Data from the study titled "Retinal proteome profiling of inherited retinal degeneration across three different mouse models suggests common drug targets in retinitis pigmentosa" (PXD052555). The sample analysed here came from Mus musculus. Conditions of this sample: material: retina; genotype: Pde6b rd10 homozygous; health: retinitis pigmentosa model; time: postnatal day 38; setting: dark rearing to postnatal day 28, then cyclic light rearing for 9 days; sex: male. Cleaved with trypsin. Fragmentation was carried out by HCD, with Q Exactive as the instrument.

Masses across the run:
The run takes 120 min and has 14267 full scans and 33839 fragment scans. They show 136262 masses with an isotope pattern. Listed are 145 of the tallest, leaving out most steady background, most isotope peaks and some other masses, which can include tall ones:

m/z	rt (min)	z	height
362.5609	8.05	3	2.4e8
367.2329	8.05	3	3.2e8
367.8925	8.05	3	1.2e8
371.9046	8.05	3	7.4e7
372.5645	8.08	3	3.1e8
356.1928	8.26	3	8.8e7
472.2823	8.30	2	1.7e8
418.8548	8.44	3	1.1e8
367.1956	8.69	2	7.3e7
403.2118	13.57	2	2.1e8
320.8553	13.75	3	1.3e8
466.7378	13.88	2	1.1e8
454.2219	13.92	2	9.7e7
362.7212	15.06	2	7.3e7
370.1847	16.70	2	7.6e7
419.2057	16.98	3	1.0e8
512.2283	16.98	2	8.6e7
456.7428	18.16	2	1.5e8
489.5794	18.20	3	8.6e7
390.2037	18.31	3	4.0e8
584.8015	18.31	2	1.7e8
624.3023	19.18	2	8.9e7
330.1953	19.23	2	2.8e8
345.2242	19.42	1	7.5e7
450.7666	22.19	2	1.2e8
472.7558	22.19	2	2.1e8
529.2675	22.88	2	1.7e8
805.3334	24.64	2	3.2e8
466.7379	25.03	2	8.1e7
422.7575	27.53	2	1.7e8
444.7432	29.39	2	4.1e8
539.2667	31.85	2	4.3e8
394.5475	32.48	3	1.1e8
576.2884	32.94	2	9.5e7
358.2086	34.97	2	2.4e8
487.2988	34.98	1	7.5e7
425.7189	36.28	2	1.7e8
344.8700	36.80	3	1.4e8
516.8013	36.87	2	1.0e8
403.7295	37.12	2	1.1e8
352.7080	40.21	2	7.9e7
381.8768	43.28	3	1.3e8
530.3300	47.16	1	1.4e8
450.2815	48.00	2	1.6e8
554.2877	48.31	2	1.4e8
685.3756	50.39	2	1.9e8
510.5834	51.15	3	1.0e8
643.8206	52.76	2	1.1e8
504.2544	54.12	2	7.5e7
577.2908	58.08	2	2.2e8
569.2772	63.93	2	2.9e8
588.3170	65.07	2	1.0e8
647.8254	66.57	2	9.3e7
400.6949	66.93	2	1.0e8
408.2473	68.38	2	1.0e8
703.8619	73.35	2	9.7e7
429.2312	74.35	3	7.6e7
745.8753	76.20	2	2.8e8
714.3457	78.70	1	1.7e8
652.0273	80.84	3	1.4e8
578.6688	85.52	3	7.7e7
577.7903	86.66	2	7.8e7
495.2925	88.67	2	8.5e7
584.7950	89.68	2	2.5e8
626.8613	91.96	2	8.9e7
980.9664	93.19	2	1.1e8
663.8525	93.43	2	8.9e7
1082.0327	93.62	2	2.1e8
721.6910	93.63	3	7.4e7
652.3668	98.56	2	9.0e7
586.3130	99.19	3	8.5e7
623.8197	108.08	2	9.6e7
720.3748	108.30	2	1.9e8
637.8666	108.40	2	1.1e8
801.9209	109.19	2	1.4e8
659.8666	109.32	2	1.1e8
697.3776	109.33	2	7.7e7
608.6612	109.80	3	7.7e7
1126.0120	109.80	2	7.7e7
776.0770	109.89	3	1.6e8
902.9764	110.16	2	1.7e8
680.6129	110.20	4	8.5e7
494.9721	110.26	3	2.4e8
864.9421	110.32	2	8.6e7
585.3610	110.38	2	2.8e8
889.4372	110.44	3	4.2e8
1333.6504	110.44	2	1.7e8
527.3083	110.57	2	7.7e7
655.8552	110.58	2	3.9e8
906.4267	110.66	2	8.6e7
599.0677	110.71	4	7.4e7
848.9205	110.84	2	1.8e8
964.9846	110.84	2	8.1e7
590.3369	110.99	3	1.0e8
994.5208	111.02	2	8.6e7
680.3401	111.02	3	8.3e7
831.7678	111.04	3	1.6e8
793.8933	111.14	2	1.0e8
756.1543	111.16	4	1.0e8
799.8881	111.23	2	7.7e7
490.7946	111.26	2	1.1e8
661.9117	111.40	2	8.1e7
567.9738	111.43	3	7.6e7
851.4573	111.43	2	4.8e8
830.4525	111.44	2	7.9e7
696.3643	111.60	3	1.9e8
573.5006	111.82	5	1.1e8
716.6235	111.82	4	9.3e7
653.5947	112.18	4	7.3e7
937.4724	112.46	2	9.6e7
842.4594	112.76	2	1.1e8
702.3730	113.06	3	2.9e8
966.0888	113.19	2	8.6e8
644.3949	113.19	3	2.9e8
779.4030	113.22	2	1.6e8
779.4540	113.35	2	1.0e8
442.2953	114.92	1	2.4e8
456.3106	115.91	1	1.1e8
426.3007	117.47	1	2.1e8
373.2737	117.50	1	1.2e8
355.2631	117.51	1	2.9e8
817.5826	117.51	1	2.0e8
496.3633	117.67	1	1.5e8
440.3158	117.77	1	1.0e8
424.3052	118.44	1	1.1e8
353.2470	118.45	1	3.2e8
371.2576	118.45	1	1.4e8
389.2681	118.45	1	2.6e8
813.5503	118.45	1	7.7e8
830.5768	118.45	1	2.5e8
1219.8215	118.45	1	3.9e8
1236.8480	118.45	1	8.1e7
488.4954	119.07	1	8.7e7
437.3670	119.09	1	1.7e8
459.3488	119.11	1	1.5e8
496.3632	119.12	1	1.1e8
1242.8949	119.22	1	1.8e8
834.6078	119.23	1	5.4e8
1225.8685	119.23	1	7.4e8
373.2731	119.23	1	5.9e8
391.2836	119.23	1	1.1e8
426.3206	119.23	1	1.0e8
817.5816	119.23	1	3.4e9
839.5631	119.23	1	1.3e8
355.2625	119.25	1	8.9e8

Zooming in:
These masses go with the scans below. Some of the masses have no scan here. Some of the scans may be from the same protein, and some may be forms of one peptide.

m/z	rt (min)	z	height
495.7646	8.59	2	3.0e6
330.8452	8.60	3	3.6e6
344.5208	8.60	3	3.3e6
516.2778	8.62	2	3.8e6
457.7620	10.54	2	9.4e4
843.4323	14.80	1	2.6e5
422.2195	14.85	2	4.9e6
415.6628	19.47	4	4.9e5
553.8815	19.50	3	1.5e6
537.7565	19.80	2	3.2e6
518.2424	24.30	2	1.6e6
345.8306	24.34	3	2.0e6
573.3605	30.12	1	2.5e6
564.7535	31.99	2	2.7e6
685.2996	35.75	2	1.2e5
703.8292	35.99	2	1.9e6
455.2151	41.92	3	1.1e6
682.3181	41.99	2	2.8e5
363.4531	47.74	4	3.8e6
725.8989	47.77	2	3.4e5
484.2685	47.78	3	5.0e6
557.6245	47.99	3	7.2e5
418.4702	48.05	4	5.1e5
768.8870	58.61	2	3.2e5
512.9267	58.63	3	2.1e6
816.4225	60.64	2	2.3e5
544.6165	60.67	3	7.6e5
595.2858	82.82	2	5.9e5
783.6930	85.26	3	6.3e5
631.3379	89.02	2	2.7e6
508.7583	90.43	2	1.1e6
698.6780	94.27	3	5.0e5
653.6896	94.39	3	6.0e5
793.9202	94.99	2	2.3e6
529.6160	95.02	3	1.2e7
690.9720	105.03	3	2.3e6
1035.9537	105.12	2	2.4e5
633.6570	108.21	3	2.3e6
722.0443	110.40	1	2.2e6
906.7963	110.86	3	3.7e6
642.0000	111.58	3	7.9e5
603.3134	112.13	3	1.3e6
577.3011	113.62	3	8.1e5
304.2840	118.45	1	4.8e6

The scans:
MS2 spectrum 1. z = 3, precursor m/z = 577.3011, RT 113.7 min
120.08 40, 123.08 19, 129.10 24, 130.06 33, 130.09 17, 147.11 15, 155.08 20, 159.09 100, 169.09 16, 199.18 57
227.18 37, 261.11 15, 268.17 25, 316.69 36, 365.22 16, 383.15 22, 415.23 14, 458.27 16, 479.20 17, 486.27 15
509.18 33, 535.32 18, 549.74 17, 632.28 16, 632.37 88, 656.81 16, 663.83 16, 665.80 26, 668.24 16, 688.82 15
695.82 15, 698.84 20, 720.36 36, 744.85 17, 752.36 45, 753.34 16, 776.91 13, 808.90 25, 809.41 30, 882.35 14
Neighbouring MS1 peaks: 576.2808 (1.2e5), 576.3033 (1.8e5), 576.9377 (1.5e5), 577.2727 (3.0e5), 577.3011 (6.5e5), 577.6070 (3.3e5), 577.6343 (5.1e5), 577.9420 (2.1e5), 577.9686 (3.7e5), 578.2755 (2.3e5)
Explained peaks: 147.11 is y1 | 695.82 is y12++ | 752.36 is y13++ | 808.90 is y14++ | 227.18 is b2 | 129.10 is y1-H2O | 130.09 is y1-NH3 | 720.36 is y13-CH4SO++ | 776.91 is y14-CH4SO++ | 199.18 is a2 | 120.08 is imm F | 809.41 is y14++ iso1
Putative peptide: ILLANFLAQTEALM[Oxidation]K, carrying a calcium ion in place of two protons (+37.947 Da) at an undetermined site
Match probability: 30%

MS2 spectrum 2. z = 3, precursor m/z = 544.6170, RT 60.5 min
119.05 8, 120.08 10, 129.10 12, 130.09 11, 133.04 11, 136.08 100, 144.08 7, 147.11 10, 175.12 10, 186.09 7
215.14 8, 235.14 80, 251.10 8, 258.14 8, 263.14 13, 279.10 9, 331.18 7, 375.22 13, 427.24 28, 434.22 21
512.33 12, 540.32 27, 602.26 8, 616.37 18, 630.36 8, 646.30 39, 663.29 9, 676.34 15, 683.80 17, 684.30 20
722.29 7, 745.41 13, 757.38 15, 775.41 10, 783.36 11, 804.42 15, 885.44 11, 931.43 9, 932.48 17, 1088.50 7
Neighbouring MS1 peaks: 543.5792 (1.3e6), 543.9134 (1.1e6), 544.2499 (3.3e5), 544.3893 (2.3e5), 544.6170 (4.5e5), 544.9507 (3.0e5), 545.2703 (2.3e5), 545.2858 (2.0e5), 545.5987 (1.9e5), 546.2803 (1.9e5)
Explained peaks: 147.11 is y1 | 375.22 is y3 | 616.37 is y6 | 804.42 is y8 | 932.48 is y10 | 427.24 is b4 | 540.32 is b5 | 757.38 is b7 | 885.44 is b9 | 129.10 is y1-H2O | 130.09 is y1-NH3 | 258.14 is y2-H2O | 434.22 is b9-H2O++ | 512.33 is a5 | 186.09 is internal GAG | 133.04 is imm C(cam)
Putative peptide: RAAQLC[Carbamidomethyl]GAGMAAVVEK
Match probability: 99%

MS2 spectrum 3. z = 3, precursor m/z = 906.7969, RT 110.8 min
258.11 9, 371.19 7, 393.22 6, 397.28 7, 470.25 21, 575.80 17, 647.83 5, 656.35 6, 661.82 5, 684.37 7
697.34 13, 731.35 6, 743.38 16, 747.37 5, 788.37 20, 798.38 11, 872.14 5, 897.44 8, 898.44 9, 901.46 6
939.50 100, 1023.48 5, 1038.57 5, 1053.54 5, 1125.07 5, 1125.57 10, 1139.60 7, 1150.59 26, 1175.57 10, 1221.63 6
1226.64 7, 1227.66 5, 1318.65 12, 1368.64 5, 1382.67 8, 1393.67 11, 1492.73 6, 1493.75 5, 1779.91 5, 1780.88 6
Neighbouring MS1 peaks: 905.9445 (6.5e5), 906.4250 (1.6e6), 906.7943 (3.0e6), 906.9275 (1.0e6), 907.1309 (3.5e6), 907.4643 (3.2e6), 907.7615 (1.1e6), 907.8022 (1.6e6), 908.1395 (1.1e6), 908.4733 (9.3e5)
Explained peaks: 656.35 is y6 | 743.38 is y7 | 939.50 is y9 | 1038.57 is y10 | 1139.60 is y11 | 1226.64 is y12 | 1125.07 is y21++ | 258.11 is b3 | 371.19 is b4 | 470.25 is b5 | 1175.57 is b11 | 661.82 is b12++ | 1393.67 is b13 | 697.34 is b13++ | 1492.73 is b14 | 1779.91 is b17 | 1125.57 is y21++ iso1
Putative peptide: GAEIVADTFRDFAVSTVPVSGSSHLR
Match probability: 90%
Apparently also in the isolation window: ESVQDENLVFEEFAR/2 at m/z 906.43, with 393.22 is y3 | 798.38 is y6 | 897.44 is y7 | 1368.64 is y11

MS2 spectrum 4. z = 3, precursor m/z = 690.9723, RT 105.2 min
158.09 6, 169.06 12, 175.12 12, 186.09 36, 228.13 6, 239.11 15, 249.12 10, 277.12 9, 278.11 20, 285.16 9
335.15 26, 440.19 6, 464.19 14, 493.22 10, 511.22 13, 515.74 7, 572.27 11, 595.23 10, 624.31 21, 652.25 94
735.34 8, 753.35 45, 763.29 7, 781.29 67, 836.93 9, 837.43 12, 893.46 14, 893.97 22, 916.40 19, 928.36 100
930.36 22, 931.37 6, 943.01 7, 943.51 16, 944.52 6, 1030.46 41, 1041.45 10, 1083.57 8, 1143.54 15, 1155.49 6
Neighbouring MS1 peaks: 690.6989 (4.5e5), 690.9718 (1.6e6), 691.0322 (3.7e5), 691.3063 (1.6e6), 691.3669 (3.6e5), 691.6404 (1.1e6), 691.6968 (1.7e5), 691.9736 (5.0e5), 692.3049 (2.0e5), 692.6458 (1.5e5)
Explained peaks: 175.12 is y1 | 335.15 is y2 | 464.19 is y3 | 595.23 is y4 | 652.25 is y5 | 781.29 is y6 | 928.36 is y7 | 1041.45 is y8 | 1155.49 is y9 | 239.11 is b2 | 440.19 is b4 | 511.22 is b5 | 624.31 is b6 | 753.35 is b7 | 1030.46 is b9 | 1143.54 is b10 | 572.27 is b10++ | 158.09 is y1-NH3 | 763.29 is y6-H2O | 493.22 is b5-H2O | 735.34 is b7-H2O | 228.13 is internal NI | 249.12 is internal FE-CO | 277.12 is internal FE | 278.11 is internal YN
Putative peptide: THNSALEYNIFEGMEC[Carbamidomethyl]R
Match probability: 99%

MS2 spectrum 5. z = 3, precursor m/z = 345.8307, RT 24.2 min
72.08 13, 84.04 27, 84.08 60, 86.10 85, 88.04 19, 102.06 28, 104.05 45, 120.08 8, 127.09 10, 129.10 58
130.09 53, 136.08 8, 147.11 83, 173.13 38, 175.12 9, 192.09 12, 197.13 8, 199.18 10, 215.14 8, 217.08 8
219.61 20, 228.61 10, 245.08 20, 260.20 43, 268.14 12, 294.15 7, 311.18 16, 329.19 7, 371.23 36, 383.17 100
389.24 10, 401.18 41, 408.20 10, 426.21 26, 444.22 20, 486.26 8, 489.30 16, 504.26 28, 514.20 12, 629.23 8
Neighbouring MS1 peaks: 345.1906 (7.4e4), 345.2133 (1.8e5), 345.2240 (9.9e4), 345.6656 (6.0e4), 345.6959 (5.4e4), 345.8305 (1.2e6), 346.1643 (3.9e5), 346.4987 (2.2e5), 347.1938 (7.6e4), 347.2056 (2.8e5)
Explained peaks: 147.11 is y1 | 260.20 is y2 | 389.24 is y3 | 504.26 is y4 | 401.18 is b3 | 129.10 is y1-H2O | 130.09 is y1-NH3 | 371.23 is y3-H2O | 486.26 is y4-H2O | 268.14 is b2-H2O | 383.17 is b3-H2O | 192.09 is b3-H2O++ | 514.20 is b4-H2O | 629.23 is b5-H2O | 102.06 is a1 | 217.08 is internal DE-CO | 245.08 is internal DE | 84.04 is imm E-H2O | 84.08 is imm K-NH3 | 86.10 is imm L/I | 88.04 is imm D | 104.05 is imm M
Putative peptide: ERDMDELK
Match probability: 99%

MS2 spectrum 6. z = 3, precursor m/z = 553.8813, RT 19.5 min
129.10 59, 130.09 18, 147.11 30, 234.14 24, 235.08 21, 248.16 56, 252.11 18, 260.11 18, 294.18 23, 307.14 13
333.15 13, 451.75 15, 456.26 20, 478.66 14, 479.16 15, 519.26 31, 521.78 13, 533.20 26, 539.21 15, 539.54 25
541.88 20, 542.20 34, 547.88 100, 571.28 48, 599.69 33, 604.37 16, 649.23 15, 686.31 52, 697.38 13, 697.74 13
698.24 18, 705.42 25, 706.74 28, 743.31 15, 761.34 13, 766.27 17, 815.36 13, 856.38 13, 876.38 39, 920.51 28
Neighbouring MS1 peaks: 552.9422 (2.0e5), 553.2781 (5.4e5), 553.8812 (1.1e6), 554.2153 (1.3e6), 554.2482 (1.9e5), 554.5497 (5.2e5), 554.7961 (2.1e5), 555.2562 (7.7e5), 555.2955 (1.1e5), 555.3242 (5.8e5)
Explained peaks: 147.11 is y1 | 248.16 is y2 | 456.26 is b4 | 571.28 is b5 | 686.31 is b6 | 815.36 is b7 | 599.69 is b10++ | 649.23 is b11++ | 706.74 is b12++ | 129.10 is y1-H2O | 130.09 is y1-NH3 | 478.66 is y8-H2O++ | 697.74 is b12-H2O++ | 547.88 is parent-H2O+++ | 479.16 is y8-H2O++ iso1 | 698.24 is b12-H2O++ iso1
Putative peptide: RVAEDDEDDDVDTK and a calcium ion in place of two protons (+37.947 Da), position not fixed by the fragments
Match probability: 90%

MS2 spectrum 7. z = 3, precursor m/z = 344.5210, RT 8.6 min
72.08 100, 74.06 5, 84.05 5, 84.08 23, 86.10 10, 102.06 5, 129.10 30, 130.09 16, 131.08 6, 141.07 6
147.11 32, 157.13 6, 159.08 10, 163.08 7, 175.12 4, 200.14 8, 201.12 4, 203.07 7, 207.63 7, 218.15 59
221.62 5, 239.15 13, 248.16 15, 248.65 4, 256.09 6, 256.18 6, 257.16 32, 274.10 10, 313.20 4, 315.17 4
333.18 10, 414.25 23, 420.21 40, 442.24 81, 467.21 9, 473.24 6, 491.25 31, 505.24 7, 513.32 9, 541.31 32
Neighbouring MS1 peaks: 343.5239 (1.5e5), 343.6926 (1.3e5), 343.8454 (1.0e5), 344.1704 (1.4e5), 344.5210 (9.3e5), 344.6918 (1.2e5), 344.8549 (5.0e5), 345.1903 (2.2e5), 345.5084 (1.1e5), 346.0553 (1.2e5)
Explained peaks: 147.11 is y1 | 74.06 is y1++ | 218.15 is y2 | 333.18 is y3 | 420.21 is y4 | 491.25 is y5 | 256.18 is b2 | 313.20 is b3 | 442.24 is b4 | 221.62 is b4++ | 541.31 is b5 | 129.10 is y1-H2O | 130.09 is y1-NH3 | 200.14 is y2-H2O | 201.12 is y2-NH3 | 473.24 is y5-H2O | 239.15 is b2-NH3 | 414.25 is a4 | 131.08 is internal AS-CO | 141.07 is internal AS-H2O | 159.08 is internal AS | 203.07 is internal SD | 256.09 is internal ASD-H2O | 274.10 is internal ASD | 72.08 is imm V | 84.05 is imm E-H2O | 84.08 is imm K-NH3 | 102.06 is imm E
Putative peptide: VRGEVASDAK
Match probability: 99%

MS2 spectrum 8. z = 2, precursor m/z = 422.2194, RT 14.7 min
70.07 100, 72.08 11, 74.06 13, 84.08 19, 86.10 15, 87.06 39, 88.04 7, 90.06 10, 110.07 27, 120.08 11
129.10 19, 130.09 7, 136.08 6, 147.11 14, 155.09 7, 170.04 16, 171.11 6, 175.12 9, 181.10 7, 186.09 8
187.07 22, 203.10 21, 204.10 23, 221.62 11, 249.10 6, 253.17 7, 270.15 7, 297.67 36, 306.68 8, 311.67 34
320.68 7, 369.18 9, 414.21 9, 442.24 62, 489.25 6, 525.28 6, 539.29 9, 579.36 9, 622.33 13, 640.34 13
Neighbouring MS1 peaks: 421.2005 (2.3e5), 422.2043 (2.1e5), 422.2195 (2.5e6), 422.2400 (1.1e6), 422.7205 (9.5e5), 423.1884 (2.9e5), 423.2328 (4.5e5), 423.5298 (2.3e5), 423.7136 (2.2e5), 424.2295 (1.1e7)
Explained peaks: 90.06 is y1 | 204.10 is y2 | 442.24 is b4 | 221.62 is b4++ | 539.29 is b5 | 270.15 is b5++ | 640.34 is b6 | 320.68 is b6++ | 186.09 is y2-H2O | 187.07 is y2-NH3 | 253.17 is b2-NH3 | 622.33 is b6-H2O | 311.67 is b6-H2O++ | 369.18 is b7-NH3++ | 70.07 is imm P | 74.06 is imm T | 86.10 is imm L/I | 87.06 is imm N | 88.04 is imm D
Putative peptide: LRGDPTNA
Match probability: 99%

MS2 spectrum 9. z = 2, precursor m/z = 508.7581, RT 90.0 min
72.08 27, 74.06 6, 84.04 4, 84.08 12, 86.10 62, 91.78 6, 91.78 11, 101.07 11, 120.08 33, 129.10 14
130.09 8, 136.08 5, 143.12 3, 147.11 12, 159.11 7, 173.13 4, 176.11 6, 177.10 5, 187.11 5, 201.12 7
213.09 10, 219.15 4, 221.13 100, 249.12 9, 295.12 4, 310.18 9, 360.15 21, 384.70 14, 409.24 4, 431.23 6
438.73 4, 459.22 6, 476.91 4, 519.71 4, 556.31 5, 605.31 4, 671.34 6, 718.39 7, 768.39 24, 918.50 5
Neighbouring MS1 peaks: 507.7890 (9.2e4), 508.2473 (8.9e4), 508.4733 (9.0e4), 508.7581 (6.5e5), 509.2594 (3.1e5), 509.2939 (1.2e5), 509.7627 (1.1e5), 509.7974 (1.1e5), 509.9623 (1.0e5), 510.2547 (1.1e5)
Explained peaks: 147.11 is y1 | 310.18 is y2 | 409.24 is y3 | 556.31 is y4 | 671.34 is y5 | 768.39 is y6 | 384.70 is y6++ | 249.12 is b2 | 129.10 is y1-H2O | 130.09 is y1-NH3 | 74.06 is a1 | 221.13 is a2 | 213.09 is internal PD | 360.15 is internal FPD | 459.22 is internal PDFV | 72.08 is imm V | 84.08 is imm K-NH3 | 120.08 is imm F | 136.08 is imm Y
Putative peptide: TFPDFVYK
Match probability: 99%

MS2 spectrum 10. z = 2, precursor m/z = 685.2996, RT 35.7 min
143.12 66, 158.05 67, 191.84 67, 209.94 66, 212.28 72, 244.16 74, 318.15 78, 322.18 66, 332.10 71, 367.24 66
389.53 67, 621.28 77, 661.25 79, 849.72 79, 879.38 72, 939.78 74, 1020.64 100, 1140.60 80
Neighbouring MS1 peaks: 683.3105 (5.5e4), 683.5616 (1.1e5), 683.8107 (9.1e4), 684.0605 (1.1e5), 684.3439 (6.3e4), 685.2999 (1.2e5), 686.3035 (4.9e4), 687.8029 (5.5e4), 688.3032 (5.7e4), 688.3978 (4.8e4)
Explained peaks: 621.28 is y5
Putative peptide: RDNEAYQASC[Carbamidomethyl]R
Match probability: 60%

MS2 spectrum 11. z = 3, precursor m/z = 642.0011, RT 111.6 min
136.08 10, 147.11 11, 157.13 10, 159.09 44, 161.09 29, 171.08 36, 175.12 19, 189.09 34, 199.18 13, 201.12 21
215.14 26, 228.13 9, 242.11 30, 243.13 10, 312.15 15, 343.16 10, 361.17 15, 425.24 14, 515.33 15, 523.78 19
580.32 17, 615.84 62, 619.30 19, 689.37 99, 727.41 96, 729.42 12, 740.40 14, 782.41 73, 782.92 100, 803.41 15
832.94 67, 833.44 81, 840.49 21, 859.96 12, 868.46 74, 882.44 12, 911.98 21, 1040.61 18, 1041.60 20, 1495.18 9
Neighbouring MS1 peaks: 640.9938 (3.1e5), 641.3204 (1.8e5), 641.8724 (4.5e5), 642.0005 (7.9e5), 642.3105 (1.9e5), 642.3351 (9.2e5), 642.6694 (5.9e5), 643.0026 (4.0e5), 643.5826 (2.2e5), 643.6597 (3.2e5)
Explained peaks: 175.12 is y1 | 619.30 is y5 | 803.41 is y7 | 523.78 is y9++ | 580.32 is y10++ | 615.84 is y11++ | 689.37 is y12++ | 782.41 is y13++ | 832.94 is y14++ | 868.46 is y15++ | 911.98 is y16++ | 189.09 is b2 | 361.17 is b4 | 171.08 is b2-H2O | 242.11 is b3-H2O | 343.16 is b4-H2O | 161.09 is a2 | 201.12 is internal LS | 159.09 is imm W | 782.92 is y13++ iso1 | 833.44 is y14++ iso1
Putative peptide: TSATWFALSRIAGLC[Carbamidomethyl]NR
Match probability: 99%

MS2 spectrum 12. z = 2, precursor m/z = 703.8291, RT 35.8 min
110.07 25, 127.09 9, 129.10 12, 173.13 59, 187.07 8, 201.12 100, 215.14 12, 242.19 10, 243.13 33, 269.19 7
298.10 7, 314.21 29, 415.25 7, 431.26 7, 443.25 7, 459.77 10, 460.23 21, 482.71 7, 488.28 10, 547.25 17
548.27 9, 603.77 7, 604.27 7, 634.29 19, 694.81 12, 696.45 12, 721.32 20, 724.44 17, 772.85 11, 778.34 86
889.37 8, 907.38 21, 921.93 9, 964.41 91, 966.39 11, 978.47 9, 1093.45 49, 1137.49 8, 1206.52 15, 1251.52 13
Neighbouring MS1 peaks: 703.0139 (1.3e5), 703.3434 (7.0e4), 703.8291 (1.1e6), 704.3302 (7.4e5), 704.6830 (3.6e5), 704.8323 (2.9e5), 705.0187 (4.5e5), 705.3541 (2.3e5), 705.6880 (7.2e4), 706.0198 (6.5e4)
Explained peaks: 460.23 is y6 | 547.25 is y7 | 634.29 is y8 | 721.32 is y9 | 778.34 is y10 | 907.38 is y11 | 964.41 is y12 | 482.71 is y12++ | 1093.45 is y13 | 603.77 is y14++ | 201.12 is b2 | 314.21 is b3 | 443.25 is b4 | 889.37 is y11-H2O | 173.13 is a2 | 415.25 is a4 | 187.07 is internal EG | 215.14 is internal LE-CO | 243.13 is internal LE
Putative peptide: SLLEGEGSSSGGGGGR
Match probability: 99%

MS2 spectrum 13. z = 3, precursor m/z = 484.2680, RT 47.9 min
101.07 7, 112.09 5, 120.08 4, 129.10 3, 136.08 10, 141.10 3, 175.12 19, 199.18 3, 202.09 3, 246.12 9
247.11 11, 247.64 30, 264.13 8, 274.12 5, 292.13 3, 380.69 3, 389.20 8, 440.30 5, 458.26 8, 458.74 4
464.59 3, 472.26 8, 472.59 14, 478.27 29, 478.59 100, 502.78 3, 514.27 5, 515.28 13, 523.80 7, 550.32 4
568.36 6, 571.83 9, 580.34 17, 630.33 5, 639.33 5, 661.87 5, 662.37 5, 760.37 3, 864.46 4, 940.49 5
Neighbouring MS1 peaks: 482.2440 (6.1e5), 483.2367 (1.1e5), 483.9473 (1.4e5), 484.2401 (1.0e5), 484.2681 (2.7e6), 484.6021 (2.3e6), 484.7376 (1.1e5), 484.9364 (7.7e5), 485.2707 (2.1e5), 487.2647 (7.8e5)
Explained peaks: 175.12 is y1 | 247.64 is y3++ | 389.20 is y6++ | 523.80 is y8++ | 580.34 is y9++ | 661.87 is y10++ | 292.13 is b2 | 760.37 is y6-NH3 | 380.69 is y6-NH3++ | 458.74 is y7-NH3++ | 515.28 is y8-NH3++ | 571.83 is y9-NH3++ | 274.12 is b2-H2O | 940.49 is b8-NH3 | 630.33 is b10-NH3++ | 101.07 is a1 | 264.13 is a2 | 478.27 is parent-H2O+++ | 478.59 is parent-NH3+++ | 112.09 is imm R-NH3 | 136.08 is imm Y | 662.37 is y10++ iso1
Putative peptide: QYLLRPGEYRR
Match probability: 99%

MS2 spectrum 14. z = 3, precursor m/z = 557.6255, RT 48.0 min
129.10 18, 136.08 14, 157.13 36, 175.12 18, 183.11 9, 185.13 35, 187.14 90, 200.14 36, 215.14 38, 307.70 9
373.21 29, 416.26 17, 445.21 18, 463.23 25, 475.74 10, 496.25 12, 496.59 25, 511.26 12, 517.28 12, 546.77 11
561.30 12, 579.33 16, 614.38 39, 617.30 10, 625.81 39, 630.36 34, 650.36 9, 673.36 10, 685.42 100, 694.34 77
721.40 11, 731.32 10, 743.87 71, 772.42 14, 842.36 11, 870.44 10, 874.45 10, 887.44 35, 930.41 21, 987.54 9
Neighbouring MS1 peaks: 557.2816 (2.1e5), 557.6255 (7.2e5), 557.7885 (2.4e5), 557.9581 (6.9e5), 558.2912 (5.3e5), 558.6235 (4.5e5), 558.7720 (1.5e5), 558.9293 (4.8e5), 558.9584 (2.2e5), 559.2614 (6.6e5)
Explained peaks: 175.12 is y1 | 416.26 is y4 | 579.33 is y5 | 650.36 is y6 | 721.40 is y7 | 561.30 is y10++ | 625.81 is y11++ | 694.34 is y12++ | 463.23 is y12+++ | 743.87 is y13++ | 496.25 is y13+++ | 185.13 is b2 | 475.74 is b8++ | 511.26 is b9++ | 546.77 is b10++ | 617.30 is y11-NH3++ | 157.13 is a2 | 136.08 is imm Y
Putative peptide: ALVHERDEAAYGALR
Match probability: 99%

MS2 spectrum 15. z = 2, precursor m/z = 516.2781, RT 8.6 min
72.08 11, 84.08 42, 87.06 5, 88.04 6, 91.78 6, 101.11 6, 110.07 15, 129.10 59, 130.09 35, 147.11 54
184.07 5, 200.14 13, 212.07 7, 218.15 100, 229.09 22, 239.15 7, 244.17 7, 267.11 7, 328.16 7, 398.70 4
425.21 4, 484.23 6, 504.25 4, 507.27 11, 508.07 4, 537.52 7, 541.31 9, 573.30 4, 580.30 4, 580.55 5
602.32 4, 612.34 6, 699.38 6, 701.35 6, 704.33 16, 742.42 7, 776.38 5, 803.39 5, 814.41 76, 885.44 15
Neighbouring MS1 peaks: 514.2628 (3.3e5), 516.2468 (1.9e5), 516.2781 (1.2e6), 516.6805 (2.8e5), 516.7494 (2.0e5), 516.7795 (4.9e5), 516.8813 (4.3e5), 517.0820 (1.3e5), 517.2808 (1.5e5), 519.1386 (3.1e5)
The same neutral mass as scan 7, at another charge and at about the same time. The peaks in common include that scan's b5, y1 and y2.
Explained peaks: 147.11 is y1 | 218.15 is y2 | 776.38 is y8 | 541.31 is b5 | 612.34 is b6 | 699.38 is b7 | 814.41 is b8 | 885.44 is b9 | 129.10 is y1-H2O | 130.09 is y1-NH3 | 200.14 is y2-H2O | 701.35 is y7-H2O | 239.15 is b2-NH3 | 425.21 is b4-NH3 | 398.70 is b8-H2O++ | 507.27 is parent-H2O++ | 72.08 is imm V | 84.08 is imm K-NH3 | 88.04 is imm D | 101.11 is imm K
Putative peptide: VRGEVASDAK
Match probability: 99%

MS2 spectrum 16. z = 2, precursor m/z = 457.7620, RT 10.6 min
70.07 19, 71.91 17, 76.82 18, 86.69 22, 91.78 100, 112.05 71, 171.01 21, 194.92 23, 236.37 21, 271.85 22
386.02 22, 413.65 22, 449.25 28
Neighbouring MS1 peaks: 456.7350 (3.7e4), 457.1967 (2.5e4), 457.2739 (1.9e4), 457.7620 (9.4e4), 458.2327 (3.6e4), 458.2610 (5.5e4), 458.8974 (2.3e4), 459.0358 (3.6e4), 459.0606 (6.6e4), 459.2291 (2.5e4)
Explained peaks: no ion series assigned
Putative peptide: no peptide assigned

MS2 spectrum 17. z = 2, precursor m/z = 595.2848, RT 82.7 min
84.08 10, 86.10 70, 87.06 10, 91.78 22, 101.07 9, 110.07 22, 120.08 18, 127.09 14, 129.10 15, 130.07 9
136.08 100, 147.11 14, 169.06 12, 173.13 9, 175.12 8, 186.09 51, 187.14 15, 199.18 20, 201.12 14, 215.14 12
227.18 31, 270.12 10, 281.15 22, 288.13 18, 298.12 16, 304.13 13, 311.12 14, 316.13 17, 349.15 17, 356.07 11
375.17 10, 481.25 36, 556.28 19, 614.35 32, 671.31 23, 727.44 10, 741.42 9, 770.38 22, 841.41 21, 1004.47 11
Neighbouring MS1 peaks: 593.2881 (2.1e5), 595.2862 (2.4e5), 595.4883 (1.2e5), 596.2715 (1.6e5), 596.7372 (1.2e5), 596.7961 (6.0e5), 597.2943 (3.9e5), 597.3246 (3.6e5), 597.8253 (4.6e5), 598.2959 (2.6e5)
Explained peaks: 175.12 is y1 | 556.28 is y4 | 671.31 is y5 | 770.38 is y6 | 841.41 is y7 | 1004.47 is y8 | 186.09 is b2 | 349.15 is b3 | 169.06 is b2-NH3 | 87.06 is imm N | 120.08 is imm F | 136.08 is imm Y
Putative peptide: ANYAVDAYFR
Match probability: 99%

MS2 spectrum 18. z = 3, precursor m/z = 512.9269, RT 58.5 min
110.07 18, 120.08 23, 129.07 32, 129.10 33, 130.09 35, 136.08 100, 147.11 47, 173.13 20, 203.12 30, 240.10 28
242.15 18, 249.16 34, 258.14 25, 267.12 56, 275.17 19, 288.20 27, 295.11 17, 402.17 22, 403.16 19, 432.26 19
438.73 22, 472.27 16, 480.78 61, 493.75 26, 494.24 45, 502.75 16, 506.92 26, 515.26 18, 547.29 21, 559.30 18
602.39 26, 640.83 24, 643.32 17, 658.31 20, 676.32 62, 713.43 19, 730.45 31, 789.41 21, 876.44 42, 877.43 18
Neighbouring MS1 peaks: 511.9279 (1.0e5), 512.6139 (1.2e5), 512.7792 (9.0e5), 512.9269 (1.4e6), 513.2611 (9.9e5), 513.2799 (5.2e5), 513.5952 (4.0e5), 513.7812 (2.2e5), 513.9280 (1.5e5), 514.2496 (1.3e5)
Explained peaks: 147.11 is y1 | 432.26 is y3 | 547.29 is y4 | 676.32 is y5 | 789.41 is y6 | 876.44 is y7 | 438.73 is y7++ | 502.75 is y8++ | 559.30 is y9++ | 640.83 is y10++ | 129.10 is y1-H2O | 130.09 is y1-NH3 | 258.14 is y2-H2O | 658.31 is y5-H2O | 493.75 is y8-H2O++ | 494.24 is y8-NH3++ | 240.10 is b2-NH3 | 402.17 is b3-H2O | 403.16 is b3-NH3 | 515.26 is b4-H2O | 643.32 is b5-H2O | 506.92 is parent-H2O+++ | 242.15 is internal LQ | 136.08 is imm Y
Putative peptide: QQYLQSIEDREK
Match probability: 99%

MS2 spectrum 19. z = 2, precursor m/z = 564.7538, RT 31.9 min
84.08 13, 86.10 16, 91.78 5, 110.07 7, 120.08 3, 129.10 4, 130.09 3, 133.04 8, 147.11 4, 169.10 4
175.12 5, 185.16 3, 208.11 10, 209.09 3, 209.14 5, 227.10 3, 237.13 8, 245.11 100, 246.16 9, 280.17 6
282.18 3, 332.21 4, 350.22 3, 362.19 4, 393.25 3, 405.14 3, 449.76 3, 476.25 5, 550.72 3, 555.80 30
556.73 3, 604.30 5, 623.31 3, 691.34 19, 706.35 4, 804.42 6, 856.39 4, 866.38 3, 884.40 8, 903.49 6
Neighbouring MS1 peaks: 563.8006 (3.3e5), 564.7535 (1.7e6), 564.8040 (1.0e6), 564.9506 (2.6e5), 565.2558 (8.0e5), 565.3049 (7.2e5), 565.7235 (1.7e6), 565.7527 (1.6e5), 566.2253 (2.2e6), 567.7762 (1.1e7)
Explained peaks: 245.11 is y2 | 405.14 is y3 | 237.13 is b2 | 350.22 is b3 | 623.31 is b6 | 884.40 is b8 | 227.10 is y2-H2O | 332.21 is b3-H2O | 706.35 is b7-H2O | 866.38 is b8-H2O | 209.14 is a2 | 856.39 is a8 | 86.10 is imm L/I | 110.07 is imm H | 133.04 is imm C(cam)
Putative peptide: HVLGTDTC[Carbamidomethyl]PE
Match probability: 99%
Apparently also in the isolation window: QPVLSQTEAR/2 at m/z 564.80, with 175.12 is y1 | 246.16 is y2 | 476.25 is y4 | 604.30 is y5 | 691.34 is y6 | 804.42 is y7 | 903.49 is y8

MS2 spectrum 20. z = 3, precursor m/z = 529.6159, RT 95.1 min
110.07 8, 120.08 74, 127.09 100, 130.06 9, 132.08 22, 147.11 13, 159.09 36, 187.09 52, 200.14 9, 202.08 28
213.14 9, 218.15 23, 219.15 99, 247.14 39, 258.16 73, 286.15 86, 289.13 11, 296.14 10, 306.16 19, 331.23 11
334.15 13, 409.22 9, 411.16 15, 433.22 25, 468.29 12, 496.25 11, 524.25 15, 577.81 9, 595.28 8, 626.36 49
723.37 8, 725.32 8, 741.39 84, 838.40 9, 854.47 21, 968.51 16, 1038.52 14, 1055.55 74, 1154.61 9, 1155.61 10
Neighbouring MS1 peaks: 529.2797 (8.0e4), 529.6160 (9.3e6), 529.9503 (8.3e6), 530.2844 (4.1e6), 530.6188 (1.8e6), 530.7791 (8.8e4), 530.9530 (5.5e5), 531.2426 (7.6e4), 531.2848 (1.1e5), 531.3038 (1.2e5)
Explained peaks: 147.11 is y1 | 218.15 is y2 | 331.23 is y3 | 468.29 is y4 | 626.36 is y6 | 741.39 is y7 | 854.47 is y8 | 968.51 is y9 | 1055.55 is y10 | 1154.61 is y11 | 577.81 is y11++ | 286.15 is b2 | 433.22 is b3 | 200.14 is y2-H2O | 723.37 is y7-H2O | 1038.52 is y10-NH3 | 258.16 is a2 | 202.08 is internal SN | 219.15 is internal FV-CO | 247.14 is internal FV | 296.14 is internal GTH | 409.22 is internal GTHI | 411.16 is internal DGTH | 110.07 is imm H | 120.08 is imm F | 159.09 is imm W | 1155.61 is y11 iso1
Putative peptide: VWFVSNIDGTHIAK
Match probability: 99%

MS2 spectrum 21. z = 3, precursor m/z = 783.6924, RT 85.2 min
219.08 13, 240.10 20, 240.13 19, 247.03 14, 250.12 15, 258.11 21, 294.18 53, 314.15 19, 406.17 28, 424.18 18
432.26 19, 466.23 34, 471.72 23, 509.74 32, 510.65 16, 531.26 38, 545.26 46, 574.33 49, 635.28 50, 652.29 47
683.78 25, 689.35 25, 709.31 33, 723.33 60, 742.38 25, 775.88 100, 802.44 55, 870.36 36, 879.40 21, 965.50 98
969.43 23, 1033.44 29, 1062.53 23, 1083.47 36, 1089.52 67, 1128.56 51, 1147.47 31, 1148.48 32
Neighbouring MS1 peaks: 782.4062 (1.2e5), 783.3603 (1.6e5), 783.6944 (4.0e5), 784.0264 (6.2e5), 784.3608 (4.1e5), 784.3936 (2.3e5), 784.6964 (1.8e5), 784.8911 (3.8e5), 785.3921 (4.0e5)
Explained peaks: 294.18 is y2 | 466.23 is y4 | 652.29 is y6 | 723.33 is y7 | 870.36 is y8 | 1033.44 is y9 | 1147.47 is y10 | 509.74 is b8++ | 1089.52 is b9 | 545.26 is b9++ | 969.43 is y9-CH4SO | 1083.47 is y10-CH4SO | 258.11 is internal AAD
Putative peptide: FPNRLNM[Oxidation]EAINYM[Oxidation]AADGDFK
Match probability: 90%

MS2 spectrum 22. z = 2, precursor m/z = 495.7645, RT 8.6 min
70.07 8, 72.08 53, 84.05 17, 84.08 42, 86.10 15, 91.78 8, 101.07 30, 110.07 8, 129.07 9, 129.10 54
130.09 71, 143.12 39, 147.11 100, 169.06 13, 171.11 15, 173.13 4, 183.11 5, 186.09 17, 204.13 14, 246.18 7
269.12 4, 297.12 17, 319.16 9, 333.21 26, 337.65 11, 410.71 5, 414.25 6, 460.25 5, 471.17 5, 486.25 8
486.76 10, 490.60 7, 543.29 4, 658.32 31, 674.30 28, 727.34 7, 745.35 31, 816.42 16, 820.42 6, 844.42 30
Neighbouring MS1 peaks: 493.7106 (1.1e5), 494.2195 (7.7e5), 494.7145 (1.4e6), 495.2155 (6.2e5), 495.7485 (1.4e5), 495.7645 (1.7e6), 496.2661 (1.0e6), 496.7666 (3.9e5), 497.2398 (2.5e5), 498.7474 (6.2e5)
Explained peaks: 147.11 is y1 | 246.18 is y2 | 333.21 is y3 | 820.42 is y7 | 410.71 is y7++ | 460.25 is y8++ | 171.11 is b2 | 414.25 is b4 | 543.29 is b5 | 658.32 is b6 | 745.35 is b7 | 844.42 is b8 | 129.10 is y1-H2O | 130.09 is y1-NH3 | 727.34 is b7-H2O | 143.12 is a2 | 816.42 is a8 | 486.76 is parent-H2O++ | 72.08 is imm V | 84.05 is imm E-H2O | 84.08 is imm K-NH3
Putative peptide: AVSREDSVK
Match probability: 99%

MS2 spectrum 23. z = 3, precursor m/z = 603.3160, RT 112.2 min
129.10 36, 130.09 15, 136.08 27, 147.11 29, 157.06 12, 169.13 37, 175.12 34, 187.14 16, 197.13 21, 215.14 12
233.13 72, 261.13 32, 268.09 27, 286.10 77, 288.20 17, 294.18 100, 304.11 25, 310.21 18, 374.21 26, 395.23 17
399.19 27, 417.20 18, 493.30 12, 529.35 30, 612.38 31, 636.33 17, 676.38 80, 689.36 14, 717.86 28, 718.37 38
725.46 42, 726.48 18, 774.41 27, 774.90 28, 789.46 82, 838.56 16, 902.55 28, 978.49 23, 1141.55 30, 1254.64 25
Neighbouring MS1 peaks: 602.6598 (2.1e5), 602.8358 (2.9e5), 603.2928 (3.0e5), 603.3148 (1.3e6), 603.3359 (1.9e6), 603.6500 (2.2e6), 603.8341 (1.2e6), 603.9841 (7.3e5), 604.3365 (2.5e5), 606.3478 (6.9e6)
Explained peaks: 147.11 is y1 | 294.18 is y2 | 636.33 is y10++ | 717.86 is y11++ | 774.41 is y12++ | 261.13 is b2 | 374.21 is b3 | 129.10 is y1-H2O | 130.09 is y1-NH3 | 1254.64 is y10-NH3 | 197.13 is b2-CH4SO | 310.21 is b3-CH4SO | 233.13 is a2 | 136.08 is imm Y | 718.37 is y11++ iso1 | 774.90 is y12++ iso1
Putative peptide: M[Oxidation]LLYTEVTRYLDFK
Match probability: 90%

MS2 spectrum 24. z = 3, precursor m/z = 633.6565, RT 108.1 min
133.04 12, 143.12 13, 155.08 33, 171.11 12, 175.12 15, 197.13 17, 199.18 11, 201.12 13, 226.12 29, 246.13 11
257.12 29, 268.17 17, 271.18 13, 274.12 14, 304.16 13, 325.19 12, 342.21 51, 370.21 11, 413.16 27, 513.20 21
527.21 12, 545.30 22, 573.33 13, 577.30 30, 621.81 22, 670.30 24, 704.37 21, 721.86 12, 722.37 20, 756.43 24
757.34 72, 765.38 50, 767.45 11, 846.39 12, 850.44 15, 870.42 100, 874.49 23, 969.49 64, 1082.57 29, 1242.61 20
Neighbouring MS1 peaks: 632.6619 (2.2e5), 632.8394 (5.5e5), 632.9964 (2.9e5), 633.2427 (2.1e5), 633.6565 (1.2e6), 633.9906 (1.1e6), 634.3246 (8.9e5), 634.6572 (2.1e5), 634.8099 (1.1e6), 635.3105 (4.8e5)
Explained peaks: 413.16 is y3 | 670.30 is y5 | 757.34 is y6 | 870.42 is y7 | 969.49 is y8 | 1082.57 is y9 | 1242.61 is y10 | 621.81 is y10++ | 721.86 is y12++ | 765.38 is y13++ | 850.44 is y15++ | 257.12 is b4 | 370.21 is b5 | 342.21 is a5 | 143.12 is internal GL-CO | 171.11 is internal GL | 201.12 is internal LS | 246.13 is internal LC[Carbamidomethyl]-CO | 274.12 is internal LC[Carbamidomethyl] | 133.04 is imm C(cam)
Putative peptide: AGAGLSSLC[Carbamidomethyl]LVLSTRPHC[Carbamidomethyl]
Match probability: 99%

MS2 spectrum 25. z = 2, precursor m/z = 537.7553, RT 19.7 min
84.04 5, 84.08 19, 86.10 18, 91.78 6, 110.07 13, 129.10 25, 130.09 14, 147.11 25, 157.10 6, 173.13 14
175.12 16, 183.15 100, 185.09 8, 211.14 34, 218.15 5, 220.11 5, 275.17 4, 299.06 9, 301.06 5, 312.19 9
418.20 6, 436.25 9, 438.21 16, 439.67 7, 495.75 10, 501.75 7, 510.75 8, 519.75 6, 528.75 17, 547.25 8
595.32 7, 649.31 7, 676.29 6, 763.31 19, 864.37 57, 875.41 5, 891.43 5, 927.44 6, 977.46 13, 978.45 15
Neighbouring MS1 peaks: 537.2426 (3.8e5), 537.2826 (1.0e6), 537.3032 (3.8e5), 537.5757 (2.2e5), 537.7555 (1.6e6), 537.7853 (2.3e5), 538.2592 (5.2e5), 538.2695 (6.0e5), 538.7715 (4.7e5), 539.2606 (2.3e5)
Explained peaks: 175.12 is y1 | 418.20 is y3 | 547.25 is y4 | 676.29 is y5 | 864.37 is y7 | 977.46 is y8 | 211.14 is b2 | 312.19 is b3 | 183.15 is a2 | 528.75 is parent-H2O++ | 84.04 is imm E-H2O | 86.10 is imm L/I
Putative peptide: PLTSEENER
Match probability: 99%

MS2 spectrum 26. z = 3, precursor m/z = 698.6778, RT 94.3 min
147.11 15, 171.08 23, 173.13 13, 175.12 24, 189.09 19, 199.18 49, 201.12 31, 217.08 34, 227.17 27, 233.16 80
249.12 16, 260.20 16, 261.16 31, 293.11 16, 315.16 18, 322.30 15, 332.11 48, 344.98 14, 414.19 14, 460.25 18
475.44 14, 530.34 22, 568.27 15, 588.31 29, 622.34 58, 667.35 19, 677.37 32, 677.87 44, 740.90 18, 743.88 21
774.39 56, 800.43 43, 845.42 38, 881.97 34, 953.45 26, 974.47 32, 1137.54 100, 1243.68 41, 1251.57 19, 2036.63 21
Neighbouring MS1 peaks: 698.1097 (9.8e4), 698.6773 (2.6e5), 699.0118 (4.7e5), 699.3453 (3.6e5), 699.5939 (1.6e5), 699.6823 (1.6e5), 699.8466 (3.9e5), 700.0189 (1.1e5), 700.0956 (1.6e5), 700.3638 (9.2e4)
Explained peaks: 147.11 is y1 | 260.20 is y2 | 530.34 is y4 | 1243.68 is y10 | 622.34 is y10++ | 743.88 is y12++ | 800.43 is y13++ | 588.31 is y14+++ | 217.08 is b2 | 332.11 is b3 | 974.47 is b16++ | 677.37 is y11-H2O++ | 677.87 is y11-NH3++ | 189.09 is a2
Putative peptide: TDDYLDQPC[Carbamidomethyl]LETINRIK
Match probability: 99%

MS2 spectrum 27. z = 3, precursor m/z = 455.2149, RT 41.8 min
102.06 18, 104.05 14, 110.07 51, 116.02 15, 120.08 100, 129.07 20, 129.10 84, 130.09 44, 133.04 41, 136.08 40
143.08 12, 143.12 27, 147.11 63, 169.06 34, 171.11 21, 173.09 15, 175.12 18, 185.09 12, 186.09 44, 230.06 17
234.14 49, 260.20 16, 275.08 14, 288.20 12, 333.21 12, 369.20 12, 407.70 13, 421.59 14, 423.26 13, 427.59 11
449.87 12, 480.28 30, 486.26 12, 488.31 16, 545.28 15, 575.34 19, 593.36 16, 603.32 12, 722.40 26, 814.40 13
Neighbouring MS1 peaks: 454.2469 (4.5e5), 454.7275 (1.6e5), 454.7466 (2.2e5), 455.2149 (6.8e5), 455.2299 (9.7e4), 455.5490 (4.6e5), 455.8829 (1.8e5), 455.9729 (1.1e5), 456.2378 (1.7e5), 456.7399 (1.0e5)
Explained peaks: 147.11 is y1 | 234.14 is y2 | 333.21 is y3 | 480.28 is y4 | 593.36 is y5 | 545.28 is y9++ | 275.08 is b2 | 129.10 is y1-H2O | 130.09 is y1-NH3 | 133.04 is a1 | 102.06 is imm E | 110.07 is imm H | 120.08 is imm F
Putative peptide: C[Carbamidomethyl]NTEEHIFVSK
Match probability: 99%

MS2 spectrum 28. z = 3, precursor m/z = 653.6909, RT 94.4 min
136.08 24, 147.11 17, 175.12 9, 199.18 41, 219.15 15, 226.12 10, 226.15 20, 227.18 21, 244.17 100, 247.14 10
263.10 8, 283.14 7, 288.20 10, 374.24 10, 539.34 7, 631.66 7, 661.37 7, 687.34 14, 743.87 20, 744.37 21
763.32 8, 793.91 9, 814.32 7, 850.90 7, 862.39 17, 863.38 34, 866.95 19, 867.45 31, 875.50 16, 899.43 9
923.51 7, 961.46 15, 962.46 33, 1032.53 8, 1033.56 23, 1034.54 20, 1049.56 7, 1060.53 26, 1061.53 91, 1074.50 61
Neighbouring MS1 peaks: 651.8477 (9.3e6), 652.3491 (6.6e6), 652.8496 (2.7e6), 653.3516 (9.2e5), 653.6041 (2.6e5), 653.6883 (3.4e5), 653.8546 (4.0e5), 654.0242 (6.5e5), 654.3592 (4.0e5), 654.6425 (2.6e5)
Explained peaks: 175.12 is y1 | 763.32 is y6 | 1074.50 is y9 | 687.34 is y12++ | 743.87 is y13++ | 866.95 is y15++ | 227.18 is b2 | 374.24 is b3 | 539.34 is b10-H2O++ | 199.18 is a2 | 744.37 is y13++ iso1 | 867.45 is y15++ iso1
Putative peptide: LIFVLGNKPLTSEENER
Match probability: 90%

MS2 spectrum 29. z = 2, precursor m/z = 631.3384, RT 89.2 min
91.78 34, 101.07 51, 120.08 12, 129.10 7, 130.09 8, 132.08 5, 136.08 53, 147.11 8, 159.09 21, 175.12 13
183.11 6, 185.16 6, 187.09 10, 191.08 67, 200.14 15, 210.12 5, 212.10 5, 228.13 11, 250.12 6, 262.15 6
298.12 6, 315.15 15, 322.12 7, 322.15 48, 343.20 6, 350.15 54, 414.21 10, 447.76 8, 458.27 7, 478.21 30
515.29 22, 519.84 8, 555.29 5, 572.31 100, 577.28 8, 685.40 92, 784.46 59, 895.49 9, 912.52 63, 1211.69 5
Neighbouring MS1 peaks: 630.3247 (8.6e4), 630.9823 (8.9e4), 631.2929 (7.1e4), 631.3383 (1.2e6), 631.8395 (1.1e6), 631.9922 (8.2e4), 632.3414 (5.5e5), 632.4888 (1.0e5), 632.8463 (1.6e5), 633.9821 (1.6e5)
Explained peaks: 175.12 is y1 | 262.15 is y2 | 458.27 is y4 | 515.29 is y5 | 572.31 is y6 | 685.40 is y7 | 343.20 is y7++ | 784.46 is y8 | 912.52 is y9 | 350.15 is b2 | 478.21 is b3 | 577.28 is b4 | 555.29 is y6-NH3 | 895.49 is y9-NH3 | 447.76 is y9-H2O++ | 322.15 is a2 | 200.14 is internal QV-CO | 212.10 is internal GGP | 228.13 is internal QV | 315.15 is internal WQ | 414.21 is internal WQV | 101.07 is imm Q | 136.08 is imm Y | 159.09 is imm W
Putative peptide: YWQVLGGPVSR
Match probability: 99%

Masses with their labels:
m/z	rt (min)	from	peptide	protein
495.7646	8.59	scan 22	AVSREDSVK	Hnrnpa3
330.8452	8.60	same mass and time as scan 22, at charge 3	AVSREDSVK	Hnrnpa3
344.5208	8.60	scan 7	VRGEVASDAK	Lgals1
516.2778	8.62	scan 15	VRGEVASDAK	Lgals1
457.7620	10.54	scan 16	unknown	-
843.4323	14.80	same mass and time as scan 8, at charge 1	LRGDPTNA	Hk1
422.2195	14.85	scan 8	LRGDPTNA	Hk1
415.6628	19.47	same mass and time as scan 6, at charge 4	RVAEDDEDDDVDTK and a calcium ion in place of two protons (+37.947 Da), position not fixed by the fragments	Ptma
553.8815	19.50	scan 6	RVAEDDEDDDVDTK plus a calcium ion in place of two protons (+37.947 Da), site not determined	Ptma
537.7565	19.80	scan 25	PLTSEENER	Predicted gene 5938 (A2AEN9)
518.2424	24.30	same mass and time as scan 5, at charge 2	ERDMDELK	Atp1a1
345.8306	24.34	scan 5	ERDMDELK	Atp1a1
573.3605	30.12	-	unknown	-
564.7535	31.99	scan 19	HVLGTDTC[Carbamidomethyl]PE	Predicted gene 5938 (A2AEN9)
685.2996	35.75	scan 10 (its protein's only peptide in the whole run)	RDNEAYQASC[Carbamidomethyl]R (uncertain)	Tubd1, if the peptide is right (rests on one peptide)
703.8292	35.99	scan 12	SLLEGEGSSSGGGGGR	Krt10 (or a close relative), a contaminant
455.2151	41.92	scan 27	C[Carbamidomethyl]NTEEHIFVSK	Lamp1
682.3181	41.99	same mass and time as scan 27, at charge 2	C[Carbamidomethyl]NTEEHIFVSK	Lamp1
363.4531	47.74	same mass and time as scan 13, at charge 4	QYLLRPGEYRR	Crygb (or a close relative)
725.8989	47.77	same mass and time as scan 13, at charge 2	QYLLRPGEYRR	Crygb (or a close relative)
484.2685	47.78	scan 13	QYLLRPGEYRR	Crygb (or a close relative)
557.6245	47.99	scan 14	ALVHERDEAAYGALR	Psme2
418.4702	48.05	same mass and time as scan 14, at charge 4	ALVHERDEAAYGALR	Psme2
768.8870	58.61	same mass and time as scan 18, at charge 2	QQYLQSIEDREK	Sdhb
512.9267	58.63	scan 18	QQYLQSIEDREK	Sdhb
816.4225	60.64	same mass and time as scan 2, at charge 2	RAAQLC[Carbamidomethyl]GAGMAAVVEK	Hk1
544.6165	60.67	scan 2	RAAQLC[Carbamidomethyl]GAGMAAVVEK	Hk1
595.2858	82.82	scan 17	ANYAVDAYFR	Smarca5 (or a close relative)
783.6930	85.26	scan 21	FPNRLNM[Oxidation]EAINYM[Oxidation]AADGDFK	Lgals1
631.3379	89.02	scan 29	YWQVLGGPVSR	Pmel
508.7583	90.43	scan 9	TFPDFVYK	Dpysl4
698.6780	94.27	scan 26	TDDYLDQPC[Carbamidomethyl]LETINRIK	Gdi1
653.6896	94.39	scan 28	LIFVLGNKPLTSEENER	Predicted gene 5938 (A2AEN9)
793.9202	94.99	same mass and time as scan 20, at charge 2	VWFVSNIDGTHIAK	Gpi
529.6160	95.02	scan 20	VWFVSNIDGTHIAK	Gpi
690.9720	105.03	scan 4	THNSALEYNIFEGMEC[Carbamidomethyl]R	Dpysl2
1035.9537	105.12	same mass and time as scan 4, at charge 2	THNSALEYNIFEGMEC[Carbamidomethyl]R	Dpysl2
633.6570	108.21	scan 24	AGAGLSSLC[Carbamidomethyl]LVLSTRPHC[Carbamidomethyl]	Ddah2
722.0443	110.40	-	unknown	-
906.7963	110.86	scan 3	GAEIVADTFRDFAVSTVPVSGSSHLR	Ddah2
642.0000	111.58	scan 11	TSATWFALSRIAGLC[Carbamidomethyl]NR	Atp1a1
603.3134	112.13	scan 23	M[Oxidation]LLYTEVTRYLDFK	Gdi1
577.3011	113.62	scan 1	ILLANFLAQTEALM[Oxidation]K with a calcium ion in place of two protons (+37.947 Da); the site is not settled (only a guess)	Gpi, if the peptide is right
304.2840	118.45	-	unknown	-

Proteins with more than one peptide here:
- Scans 2 and 8: 2 peptides of Hexokinase-1 (Hk1, P17710). These scans cover residues 885-900 and 967-974 of its 974 residues.
- Scans 3 and 24: 2 peptides of Putative hydrolase DDAH2 (Ddah2, Q99LD8). These scans cover residues 148-173 and 268-285 of its 285 residues.
- Scans 5 and 11: 2 peptides of Sodium/potassium-transporting ATPase subunit alpha-1 (Atp1a1, Q8VDN2). These scans cover residues 29-36 and 414-430 of its 1023 residues.
- Scans 7, 15 and 21: 2 peptides of Galectin-1 (Lgals1, P16045). These scans cover residues 20-29 and 109-128 of its 135 residues.
- Scans 19, 25 and 28: 3 peptides of Predicted gene 5938 (Gm5938, A2AEN9). These scans cover residues 121-137 and 154-163 of its 163 residues.
- Scans 23 and 26: 2 peptides of Rab GDP dissociation inhibitor alpha (Gdi1, P50396). These scans cover residues 90-103 and 194-210 of its 447 residues.